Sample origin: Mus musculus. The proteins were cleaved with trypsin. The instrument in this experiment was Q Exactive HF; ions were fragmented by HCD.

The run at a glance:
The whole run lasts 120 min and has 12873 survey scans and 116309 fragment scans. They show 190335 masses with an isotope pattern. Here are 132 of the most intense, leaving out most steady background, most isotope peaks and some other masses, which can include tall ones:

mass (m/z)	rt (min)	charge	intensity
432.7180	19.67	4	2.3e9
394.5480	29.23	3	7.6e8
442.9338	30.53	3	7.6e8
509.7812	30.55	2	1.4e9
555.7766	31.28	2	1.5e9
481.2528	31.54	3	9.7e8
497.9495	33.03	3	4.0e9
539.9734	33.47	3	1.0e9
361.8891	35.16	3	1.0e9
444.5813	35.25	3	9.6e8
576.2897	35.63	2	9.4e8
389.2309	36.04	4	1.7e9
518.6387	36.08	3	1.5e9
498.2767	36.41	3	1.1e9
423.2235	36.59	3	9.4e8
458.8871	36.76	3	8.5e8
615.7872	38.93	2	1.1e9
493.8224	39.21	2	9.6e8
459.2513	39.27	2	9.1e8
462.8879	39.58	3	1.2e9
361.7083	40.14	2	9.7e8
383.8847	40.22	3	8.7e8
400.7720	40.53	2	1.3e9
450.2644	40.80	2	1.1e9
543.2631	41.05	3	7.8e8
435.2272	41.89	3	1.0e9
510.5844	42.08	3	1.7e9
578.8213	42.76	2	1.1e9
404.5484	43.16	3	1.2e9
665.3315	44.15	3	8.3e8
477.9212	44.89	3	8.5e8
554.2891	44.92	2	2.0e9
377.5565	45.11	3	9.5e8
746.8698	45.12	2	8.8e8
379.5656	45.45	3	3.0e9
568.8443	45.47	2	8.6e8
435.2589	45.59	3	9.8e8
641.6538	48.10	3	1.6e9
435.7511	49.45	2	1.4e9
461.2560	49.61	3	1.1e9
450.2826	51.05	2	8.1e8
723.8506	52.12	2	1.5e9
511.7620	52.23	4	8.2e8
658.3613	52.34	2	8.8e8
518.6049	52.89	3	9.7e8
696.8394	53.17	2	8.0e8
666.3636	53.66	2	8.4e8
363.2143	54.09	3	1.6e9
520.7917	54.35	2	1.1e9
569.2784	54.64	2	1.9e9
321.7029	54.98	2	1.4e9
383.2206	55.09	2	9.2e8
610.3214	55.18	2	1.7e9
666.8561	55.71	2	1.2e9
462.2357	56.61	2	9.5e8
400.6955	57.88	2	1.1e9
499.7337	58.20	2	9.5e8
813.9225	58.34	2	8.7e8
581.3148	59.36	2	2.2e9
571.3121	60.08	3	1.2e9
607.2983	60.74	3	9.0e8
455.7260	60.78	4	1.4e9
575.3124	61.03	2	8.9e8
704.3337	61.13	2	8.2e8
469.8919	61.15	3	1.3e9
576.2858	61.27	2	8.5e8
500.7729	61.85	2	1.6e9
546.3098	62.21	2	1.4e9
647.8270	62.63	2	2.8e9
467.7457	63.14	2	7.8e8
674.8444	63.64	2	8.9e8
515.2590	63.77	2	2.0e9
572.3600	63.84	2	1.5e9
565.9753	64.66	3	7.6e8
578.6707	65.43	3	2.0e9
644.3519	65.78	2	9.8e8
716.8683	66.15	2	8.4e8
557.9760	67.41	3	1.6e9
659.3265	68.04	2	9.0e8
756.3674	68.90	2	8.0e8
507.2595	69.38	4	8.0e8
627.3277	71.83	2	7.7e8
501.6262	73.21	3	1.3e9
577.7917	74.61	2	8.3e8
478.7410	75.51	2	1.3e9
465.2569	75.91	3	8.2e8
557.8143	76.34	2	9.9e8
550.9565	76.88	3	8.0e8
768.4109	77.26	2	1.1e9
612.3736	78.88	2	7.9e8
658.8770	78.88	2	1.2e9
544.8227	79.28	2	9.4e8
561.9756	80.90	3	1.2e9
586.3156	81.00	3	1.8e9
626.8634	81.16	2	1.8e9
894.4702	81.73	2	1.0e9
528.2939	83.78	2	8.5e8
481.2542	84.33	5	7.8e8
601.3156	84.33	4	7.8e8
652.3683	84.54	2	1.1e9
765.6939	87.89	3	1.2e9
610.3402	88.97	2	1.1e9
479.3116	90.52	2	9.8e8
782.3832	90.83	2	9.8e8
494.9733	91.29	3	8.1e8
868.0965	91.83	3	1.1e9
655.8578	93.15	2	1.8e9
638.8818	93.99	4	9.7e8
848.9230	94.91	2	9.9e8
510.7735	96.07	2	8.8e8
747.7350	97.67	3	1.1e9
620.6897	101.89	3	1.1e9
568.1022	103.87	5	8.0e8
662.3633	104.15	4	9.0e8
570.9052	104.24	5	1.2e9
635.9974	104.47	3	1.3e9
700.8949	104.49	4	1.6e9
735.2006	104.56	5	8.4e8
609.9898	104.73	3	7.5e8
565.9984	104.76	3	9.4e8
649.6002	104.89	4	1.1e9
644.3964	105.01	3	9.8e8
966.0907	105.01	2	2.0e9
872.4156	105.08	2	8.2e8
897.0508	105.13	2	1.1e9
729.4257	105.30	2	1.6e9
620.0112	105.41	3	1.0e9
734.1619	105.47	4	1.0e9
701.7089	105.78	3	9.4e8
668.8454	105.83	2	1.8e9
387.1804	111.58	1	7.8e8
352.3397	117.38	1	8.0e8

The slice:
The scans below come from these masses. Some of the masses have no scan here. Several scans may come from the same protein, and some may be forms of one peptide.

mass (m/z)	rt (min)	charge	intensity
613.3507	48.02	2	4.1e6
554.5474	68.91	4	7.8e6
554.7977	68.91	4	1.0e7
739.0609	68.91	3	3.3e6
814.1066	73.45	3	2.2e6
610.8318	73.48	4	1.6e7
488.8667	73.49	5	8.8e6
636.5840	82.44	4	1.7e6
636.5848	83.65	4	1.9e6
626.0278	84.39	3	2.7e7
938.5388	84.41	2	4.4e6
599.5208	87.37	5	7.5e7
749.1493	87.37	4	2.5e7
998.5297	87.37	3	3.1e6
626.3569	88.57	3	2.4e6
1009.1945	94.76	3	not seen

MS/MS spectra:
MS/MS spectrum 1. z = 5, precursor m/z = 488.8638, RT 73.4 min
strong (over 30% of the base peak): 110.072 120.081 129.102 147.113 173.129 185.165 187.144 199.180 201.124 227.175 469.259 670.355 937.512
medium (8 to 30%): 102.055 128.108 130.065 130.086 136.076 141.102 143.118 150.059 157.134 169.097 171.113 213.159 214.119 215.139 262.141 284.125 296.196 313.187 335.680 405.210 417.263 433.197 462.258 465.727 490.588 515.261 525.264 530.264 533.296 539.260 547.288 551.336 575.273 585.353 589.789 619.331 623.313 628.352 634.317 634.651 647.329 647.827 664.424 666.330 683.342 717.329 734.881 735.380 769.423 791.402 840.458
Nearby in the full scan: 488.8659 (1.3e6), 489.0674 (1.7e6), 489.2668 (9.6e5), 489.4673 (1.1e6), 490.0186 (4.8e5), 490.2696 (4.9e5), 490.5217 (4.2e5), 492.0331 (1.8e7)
Match: LLVTLASHHPADFTPAVHASLDK (90%)
Annotated peaks: 120.081: imm F, 199.180: a2, 469.259: y9 2+, 937.512: y9, 147.113: y1, 110.072: imm H, 187.144: internal-TL-CO, 185.165: internal-LV-CO, 227.175: b2, 670.355: y6, 129.102: y1-H2O, 201.124: internal-VT, 173.129: internal-VT-CO, 533.296: y5, 130.086: y1-NH3, 335.680: y6 2+, 769.423: y7, 169.097: internal-PA, 215.139: internal-TL, 143.118: internal-AV-CO, 628.352: b12 2+, 141.102: internal-PA-CO, 840.458: y8, 171.113: internal-AV, 433.197: internal-ASHH, 634.651: y18 3+ 13C, 213.159: internal-LV, 735.380: y14 2+ 13C, 284.125: internal-PAD, 262.141: y2, 734.881: y14 2+, 462.258: y4, 634.317: y18 3+

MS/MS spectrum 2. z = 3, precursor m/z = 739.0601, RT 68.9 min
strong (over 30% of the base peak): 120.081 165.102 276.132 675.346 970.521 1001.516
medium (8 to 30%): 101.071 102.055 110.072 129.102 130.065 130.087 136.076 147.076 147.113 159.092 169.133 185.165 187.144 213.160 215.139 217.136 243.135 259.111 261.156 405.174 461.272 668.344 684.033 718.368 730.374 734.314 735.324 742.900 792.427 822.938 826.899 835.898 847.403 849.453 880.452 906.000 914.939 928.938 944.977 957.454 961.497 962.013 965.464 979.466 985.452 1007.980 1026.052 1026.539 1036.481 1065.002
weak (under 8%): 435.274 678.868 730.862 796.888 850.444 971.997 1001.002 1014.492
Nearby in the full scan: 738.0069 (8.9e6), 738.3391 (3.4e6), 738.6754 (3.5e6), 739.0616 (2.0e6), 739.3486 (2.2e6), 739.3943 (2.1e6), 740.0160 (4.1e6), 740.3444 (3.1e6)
Match: FQELNVQAPRSFTHVSINK (99%)
Annotated peaks: 120.081: imm F, 970.521: y17 2+, 276.132: b2, 147.113: y1, 849.453: y15 2+, 129.102: y1-H2O, 906.000: y16 2+, 110.072: imm H, 461.272: y4, 261.156: y2, 1026.539: b18-NH3 2+, 259.111: b2-NH3, 742.900: y13 2+, 792.427: y14 2+, 405.174: b3, 961.497: y17-H2O 2+, 962.013: y17-NH3 2+, 101.071: imm Q, 102.055: imm E, 1026.052: y18-NH3 2+, 130.087: y1-NH3, 678.868: y12 2+

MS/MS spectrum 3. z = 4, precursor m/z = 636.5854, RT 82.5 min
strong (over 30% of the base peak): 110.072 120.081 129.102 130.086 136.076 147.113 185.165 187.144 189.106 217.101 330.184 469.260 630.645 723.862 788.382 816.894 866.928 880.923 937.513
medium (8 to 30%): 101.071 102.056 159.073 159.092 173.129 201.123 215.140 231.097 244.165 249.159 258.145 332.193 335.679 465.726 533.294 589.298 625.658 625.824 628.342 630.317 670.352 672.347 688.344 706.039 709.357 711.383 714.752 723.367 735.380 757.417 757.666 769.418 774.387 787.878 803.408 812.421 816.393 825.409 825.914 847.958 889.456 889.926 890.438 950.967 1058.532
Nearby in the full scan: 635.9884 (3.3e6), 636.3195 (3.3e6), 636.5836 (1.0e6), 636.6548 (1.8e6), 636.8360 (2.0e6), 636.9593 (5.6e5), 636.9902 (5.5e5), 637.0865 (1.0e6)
Against scan 1, this peptide measures about 103.03 Da heavier. Recurring here: scan 1's y1, y5, y6, y6 2+, y7, y9 and y9 2+.
Match: CLLVTLASHHPADFTPAVHASLDK (90%)
Annotated peaks: 129.102: y1-H2O, 147.113: y1, 937.513: y9, 120.081: imm F, 189.106: a2, 110.072: imm H, 217.101: b2, 330.184: b3, 130.086: y1-NH3, 469.260: y9 2+, 670.352: y6, 533.294: y5, 950.967: y18 2+, 335.679: y6 2+, 769.418: y7, 258.145: y5-H2O 2+, 803.408: y15 2+

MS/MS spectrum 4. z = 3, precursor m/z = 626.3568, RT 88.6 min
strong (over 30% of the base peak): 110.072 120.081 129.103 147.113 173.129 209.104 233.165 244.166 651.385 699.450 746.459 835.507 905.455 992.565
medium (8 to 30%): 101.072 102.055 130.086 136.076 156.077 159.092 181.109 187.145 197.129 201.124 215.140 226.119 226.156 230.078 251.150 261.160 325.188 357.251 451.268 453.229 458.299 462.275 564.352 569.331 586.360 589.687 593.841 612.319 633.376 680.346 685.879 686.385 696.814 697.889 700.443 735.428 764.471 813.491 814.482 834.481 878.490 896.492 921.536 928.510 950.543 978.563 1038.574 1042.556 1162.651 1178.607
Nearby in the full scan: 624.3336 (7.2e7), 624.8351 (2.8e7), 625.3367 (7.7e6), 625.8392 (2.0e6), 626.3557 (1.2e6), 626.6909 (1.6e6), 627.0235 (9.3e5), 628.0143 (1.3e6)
Match: SLIHLSLANN(+0.98)NLQTLPK (55%); alternatively SLIHLSLANNN(+0.98)LQTLPK (30%); alternatively SLIHLSLAN(+0.98)NNLQTLPK (15%)
Annotated peaks (first sequence): 244.166: y2, 110.072: imm H, 147.113: y1, 129.103: y1-H2O, 173.129: a2, 651.385: b6, 835.507: b8, 746.459: b7-H2O, 699.450: y6, 451.268: b4, 764.471: b7, 564.352: b5, 201.124: b2, 813.491: y7, 928.510: y8, 633.376: b6-H2O, 130.086: y1-NH3, 458.299: y4, 101.072: imm Q, 586.360: y5, 215.140: internal-TL, 187.145: internal-TL-CO, 251.150: internal-IH, 1042.556: y9, 226.156: y2-H2O, 230.078: internal-NN(+0.98), 1178.607: b11, 197.129: internal-TL-H2O, 357.251: y3, 569.331: y5-NH3

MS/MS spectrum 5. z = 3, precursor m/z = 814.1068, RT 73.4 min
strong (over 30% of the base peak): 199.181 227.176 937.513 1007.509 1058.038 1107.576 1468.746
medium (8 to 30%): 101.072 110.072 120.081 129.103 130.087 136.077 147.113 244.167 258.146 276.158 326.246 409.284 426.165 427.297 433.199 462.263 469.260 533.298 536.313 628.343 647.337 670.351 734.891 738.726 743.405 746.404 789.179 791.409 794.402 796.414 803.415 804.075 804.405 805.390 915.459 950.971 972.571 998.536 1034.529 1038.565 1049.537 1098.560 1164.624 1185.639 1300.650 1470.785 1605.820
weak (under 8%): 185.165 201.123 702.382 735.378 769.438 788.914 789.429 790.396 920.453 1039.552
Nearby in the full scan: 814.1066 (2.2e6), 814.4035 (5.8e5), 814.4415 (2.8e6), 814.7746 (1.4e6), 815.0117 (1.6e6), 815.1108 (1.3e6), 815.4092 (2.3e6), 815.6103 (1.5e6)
Same neutral mass as scan 1, in a different charge state and at about the same time. The peaks in common include scan 1's y1, y4, y5, y6, y7, y9, y9 2+ and y14 2+.
Match: LLVTLASHHPADFTPAVHASLDK (99%)
Annotated peaks: 227.176: b2, 199.181: a2, 937.513: y9, 1107.576: y21 2+, 1058.038: y20 2+, 1468.746: y14, 1007.509: y19 2+, 950.971: y18 2+, 147.113: y1, 469.260: y9 2+, 110.072: imm H, 120.081: imm F, 129.103: y1-H2O, 670.351: y6, 628.343: b12 2+, 803.415: y15 2+, 743.405: b14-H2O 2+, 1300.650: y12, 533.298: y5, 326.246: b3, 130.087: y1-NH3, 1185.639: y11, 258.146: y5-H2O 2+, 1049.537: y20-NH3 2+, 734.891: y14 2+, 915.459: y17 2+, 462.263: y4, 427.297: b4, 409.284: b4-H2O, 1038.565: y10, 1098.560: y21-H2O 2+, 972.571: b9, 794.402: y15-H2O 2+, 433.199: internal-ASHH, 1605.820: y15, 201.123: internal-VT, 769.438: y7

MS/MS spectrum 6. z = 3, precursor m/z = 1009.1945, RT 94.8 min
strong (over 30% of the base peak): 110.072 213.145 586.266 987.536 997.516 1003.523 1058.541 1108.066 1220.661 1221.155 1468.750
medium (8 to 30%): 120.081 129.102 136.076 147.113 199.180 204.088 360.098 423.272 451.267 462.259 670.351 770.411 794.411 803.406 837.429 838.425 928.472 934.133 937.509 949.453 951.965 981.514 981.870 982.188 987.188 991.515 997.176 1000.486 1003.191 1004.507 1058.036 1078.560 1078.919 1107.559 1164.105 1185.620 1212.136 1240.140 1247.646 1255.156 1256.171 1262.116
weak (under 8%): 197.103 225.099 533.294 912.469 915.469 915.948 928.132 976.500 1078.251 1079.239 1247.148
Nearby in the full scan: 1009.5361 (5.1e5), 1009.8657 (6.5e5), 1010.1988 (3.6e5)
Match: LLSHC(+31.99)LLVTLASHHPADFTPAVHASLDK (40%)
Annotated peaks: 1221.155: y23 2+ 13C, 1003.523: prec-NH3 3+, 586.266: b5, 110.072: imm H, 1468.750: y14, 1220.661: y23 2+, 1058.541: y20 2+ 13C, 1108.066: y21 2+ 13C, 451.267: b4, 423.272: a4, 1058.036: y20 2+, 937.509: y9, 1164.105: y22 2+, 1003.191: prec-H2O 3+, 199.180: a2, 670.351: y6, 360.098: internal-SHC(+31.99), 1185.620: y11, 1107.559: y21 2+, 803.406: y15 2+, 1247.646: b23 2+ 13C, 120.081: imm F, 462.259: y4, 1212.136: y23-NH3 2+, 794.411: b7-H2O, 129.102: y1-H2O, 147.113: y1, 770.411: b14-H2O 2+, 533.294: y5, 1247.148: b23 2+, 225.099: internal-SH, 197.103: internal-SH-CO

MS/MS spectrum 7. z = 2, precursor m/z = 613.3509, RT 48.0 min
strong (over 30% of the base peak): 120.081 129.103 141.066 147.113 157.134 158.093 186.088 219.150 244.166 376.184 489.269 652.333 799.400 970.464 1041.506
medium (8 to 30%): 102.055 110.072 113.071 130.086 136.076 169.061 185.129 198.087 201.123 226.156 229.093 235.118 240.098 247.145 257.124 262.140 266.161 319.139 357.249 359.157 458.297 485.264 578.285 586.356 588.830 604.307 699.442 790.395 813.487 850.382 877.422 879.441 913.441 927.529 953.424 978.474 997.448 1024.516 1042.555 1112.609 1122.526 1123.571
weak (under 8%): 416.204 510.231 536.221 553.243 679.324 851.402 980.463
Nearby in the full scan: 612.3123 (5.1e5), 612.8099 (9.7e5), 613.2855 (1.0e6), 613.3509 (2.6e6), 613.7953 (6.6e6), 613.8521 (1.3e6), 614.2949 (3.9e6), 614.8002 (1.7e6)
Match: LANNNLQTLPK (99%)
Annotated peaks: 244.166: y2, 147.113: y1, 157.134: a2, 129.103: y1-H2O, 185.129: b2, 130.086: y1-NH3, 813.487: y7, 586.356: y5, 927.529: y8, 699.442: y6, 458.297: y4, 357.249: y3, 1112.609: y10, 226.156: y2-H2O, 510.231: b5-NH3

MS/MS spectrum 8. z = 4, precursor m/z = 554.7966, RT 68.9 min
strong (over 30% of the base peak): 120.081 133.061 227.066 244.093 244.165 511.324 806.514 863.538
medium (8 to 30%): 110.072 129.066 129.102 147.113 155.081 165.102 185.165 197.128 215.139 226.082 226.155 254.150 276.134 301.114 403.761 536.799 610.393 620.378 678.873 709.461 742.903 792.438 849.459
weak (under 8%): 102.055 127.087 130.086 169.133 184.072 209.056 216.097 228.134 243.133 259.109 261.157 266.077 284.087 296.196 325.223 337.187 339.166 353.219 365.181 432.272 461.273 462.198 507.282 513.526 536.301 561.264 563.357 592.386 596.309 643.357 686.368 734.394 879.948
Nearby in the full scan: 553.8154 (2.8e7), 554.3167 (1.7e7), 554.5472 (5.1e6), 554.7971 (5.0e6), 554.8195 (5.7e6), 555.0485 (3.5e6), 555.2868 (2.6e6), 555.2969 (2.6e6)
Match: FQELNVQAPRSFTHVSINK isolated at M+1 (98%)
Annotated peaks: 120.081: imm F, 742.903: y13 2+, 129.102: y1-H2O, 849.459: y15 2+, 276.134: b2, 678.873: y12 2+, 147.113: y1, 110.072: imm H, 792.438: y14 2+, 461.273: y4, 643.357: y11 2+, 734.394: y13-NH3 2+, 259.109: b2-NH3, 130.086: y1-NH3, 261.157: y2, 102.055: imm E

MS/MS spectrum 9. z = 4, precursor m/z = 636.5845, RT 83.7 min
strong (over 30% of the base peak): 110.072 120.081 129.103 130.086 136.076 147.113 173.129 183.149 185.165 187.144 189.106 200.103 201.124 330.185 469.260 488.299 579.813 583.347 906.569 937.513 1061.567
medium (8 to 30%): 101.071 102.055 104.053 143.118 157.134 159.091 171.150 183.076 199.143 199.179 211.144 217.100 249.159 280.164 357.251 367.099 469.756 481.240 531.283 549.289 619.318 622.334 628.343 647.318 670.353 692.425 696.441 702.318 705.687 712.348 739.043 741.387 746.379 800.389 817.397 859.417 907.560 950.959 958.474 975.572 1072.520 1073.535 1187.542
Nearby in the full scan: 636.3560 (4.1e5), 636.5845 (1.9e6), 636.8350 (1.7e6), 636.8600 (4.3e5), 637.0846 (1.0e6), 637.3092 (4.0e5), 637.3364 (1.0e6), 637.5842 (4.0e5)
Same precursor as scan 3. The peaks in common include that scan's b2, b3, y1, y6, y9, y9 2+ and y18 2+.
Match: CLLVTLASHHPADFTPAVHASLDK (90%)
Annotated peaks: 120.081: imm F, 147.113: y1, 129.103: y1-H2O, 937.513: y9, 469.260: y9 2+, 330.185: b3, 189.106: a2, 110.072: imm H, 130.086: y1-NH3, 217.100: b2, 670.353: y6, 469.756: b9 2+, 705.687: y20 3+, 622.334: b12 2+, 950.959: y18 2+

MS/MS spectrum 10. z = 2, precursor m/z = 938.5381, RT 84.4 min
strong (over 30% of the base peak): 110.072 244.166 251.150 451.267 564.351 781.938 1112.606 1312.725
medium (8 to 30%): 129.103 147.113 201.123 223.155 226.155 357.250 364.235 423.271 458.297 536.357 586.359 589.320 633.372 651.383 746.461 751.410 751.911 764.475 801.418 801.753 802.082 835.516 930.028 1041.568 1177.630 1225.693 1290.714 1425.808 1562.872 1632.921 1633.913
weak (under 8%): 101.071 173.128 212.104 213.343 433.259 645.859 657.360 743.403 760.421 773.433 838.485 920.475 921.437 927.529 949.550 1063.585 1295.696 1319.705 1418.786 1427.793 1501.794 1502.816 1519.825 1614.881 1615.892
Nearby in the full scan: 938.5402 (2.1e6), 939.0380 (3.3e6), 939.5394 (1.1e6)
Compared with scan 7, the neutral mass is about 650.37 Da heavier. The peaks in common include scan 7's y1, y2, y3, y4, y5, y8 and y10.
Match: SLIHLSLANNNLQTLPK (99%)
Annotated peaks: 244.166: y2, 451.267: b4, 110.072: imm H, 1312.725: y12, 564.351: b5, 781.938: y14 2+, 1112.606: y10, 251.150: internal-IH, 1425.808: y13, 651.383: b6, 423.271: a4, 1041.568: y9, 1225.693: y11, 746.461: b7-H2O, 536.357: a5, 226.155: y2-H2O, 201.123: b2, 223.155: internal-IH-CO, 129.103: y1-H2O, 147.113: y1, 930.028: prec-NH3 2+, 458.297: y4, 357.250: y3, 633.372: b6-H2O, 1290.714: b12, 1633.913: b15 13C, 751.911: b14-NH3 2+, 751.410: b14-H2O 2+, 1562.872: y14, 1632.921: b15, 764.475: b7, 589.320: b11 2+, 586.359: y5, 1177.630: b11, 364.235: internal-LIH, 1615.892: b15-NH3, 645.859: b12 2+, 1418.786: b13, 838.485: y15 2+, 173.128: a2, 1614.881: b15-H2O, 433.259: b4-H2O, 1063.585: b10, 1295.696: y12-NH3, 760.421: b14 2+, 101.071: imm Q, 949.550: b9, 927.529: y8, 1519.825: b14

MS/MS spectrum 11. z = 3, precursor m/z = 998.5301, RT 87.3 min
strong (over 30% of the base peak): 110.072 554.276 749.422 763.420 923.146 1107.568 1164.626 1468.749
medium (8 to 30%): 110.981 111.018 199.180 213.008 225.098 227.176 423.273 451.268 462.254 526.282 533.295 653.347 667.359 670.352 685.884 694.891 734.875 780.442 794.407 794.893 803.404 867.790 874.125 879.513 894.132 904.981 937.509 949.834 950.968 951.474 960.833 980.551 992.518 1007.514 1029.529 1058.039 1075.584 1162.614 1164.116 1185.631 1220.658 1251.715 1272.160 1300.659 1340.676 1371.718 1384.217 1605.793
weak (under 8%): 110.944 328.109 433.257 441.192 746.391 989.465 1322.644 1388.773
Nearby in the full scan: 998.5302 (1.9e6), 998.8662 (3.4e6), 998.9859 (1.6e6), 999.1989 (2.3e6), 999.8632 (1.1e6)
Compared with scan 3, this peptide measures about 450.26 Da heavier. Recurring here: scan 3's y5, y6, y9, y15 2+ and y18 2+. Shifted by that mass: scan 3's b2 to 667.359 (b6 here), b3 to 780.442 (b7 here).
Match: LLSHCLLVTLASHHPADFTPAVHASLDK (99%)
Annotated peaks: 1468.749: y14, 110.072: imm H, 763.420: b14 2+, 1164.626: y22 2+ 13C, 1107.568: y21 2+, 554.276: b5, 937.509: y9, 1272.160: y24 2+, 1058.039: y20 2+, 780.442: b7, 667.359: b6, 992.518: prec-H2O 3+, 199.180: a2, 1185.631: y11, 1220.658: y23 2+, 1164.116: y22 2+, 670.352: y6, 803.404: y15 2+, 879.513: b8, 894.132: y25 3+, 951.474: y18 2+ 13C, 462.254: y4, 225.098: internal-SH, 533.295: y5, 1162.614: b22 2+, 451.268: b4, 734.875: y14 2+, 904.981: b17 2+, 794.407: y15-H2O 2+, 227.176: b2, 1384.217: y26 2+, 1007.514: y19 2+, 794.893: y15-NH3 2+, 685.884: b13-H2O 2+, 980.551: b9, 694.891: b13 2+, 960.833: y27 3+, 423.273: a4, 1251.715: b12, 950.968: y18 2+, 1340.676: y25 2+, 1605.793: y15, 526.282: a5, 1300.659: y12, 441.192: internal-LSHC, 1388.773: b13, 433.257: b4-H2O, 328.109: internal-SHC

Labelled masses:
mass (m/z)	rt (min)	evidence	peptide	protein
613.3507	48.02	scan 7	LANNNLQTLPK	Lgi1
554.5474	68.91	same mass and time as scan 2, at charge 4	FQELNVQAPRSFTHVSINK	Lgi1
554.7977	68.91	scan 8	FQELNVQAPRSFTHVSINK isolated at M+1	Lgi1
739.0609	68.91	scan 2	FQELNVQAPRSFTHVSINK	Lgi1
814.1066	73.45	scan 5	LLVTLASHHPADFTPAVHASLDK	Hba (or a close relative)
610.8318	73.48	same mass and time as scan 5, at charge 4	LLVTLASHHPADFTPAVHASLDK	Hba (or a close relative)
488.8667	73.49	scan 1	LLVTLASHHPADFTPAVHASLDK	Hba (or a close relative)
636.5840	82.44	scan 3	CLLVTLASHHPADFTPAVHASLDK	Hba (or a close relative)
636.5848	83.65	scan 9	CLLVTLASHHPADFTPAVHASLDK	Hba (or a close relative)
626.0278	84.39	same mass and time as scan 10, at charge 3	SLIHLSLANNNLQTLPK	Lgi1
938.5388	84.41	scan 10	SLIHLSLANNNLQTLPK	Lgi1
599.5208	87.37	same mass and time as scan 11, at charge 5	LLSHCLLVTLASHHPADFTPAVHASLDK	Hba (or a close relative)
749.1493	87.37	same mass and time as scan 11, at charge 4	LLSHCLLVTLASHHPADFTPAVHASLDK	Hba (or a close relative)
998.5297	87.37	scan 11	LLSHCLLVTLASHHPADFTPAVHASLDK	Hba (or a close relative)
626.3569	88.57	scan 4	SLIHLSLANN(+0.98)NLQTLPK (site uncertain)	Lgi1
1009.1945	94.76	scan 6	LLSHC(+31.99)LLVTLASHHPADFTPAVHASLDK (only a guess)	Hba (or a close relative), if the peptide is right

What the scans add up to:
- Scans 1, 3, 5, 9 and 11: 3 peptides of Hemoglobin subunit alpha (Hba, P01942). These scans cover residues 101-128 of its 142 residues. Scan 6 may belong here too.
- Scans 2, 4, 7, 8 and 10: 3 peptides of Leucine-rich glioma-inactivated protein 1 (Lgi1, Q9JIA1). These scans cover residues 140-156 and 514-532 of its 557 residues.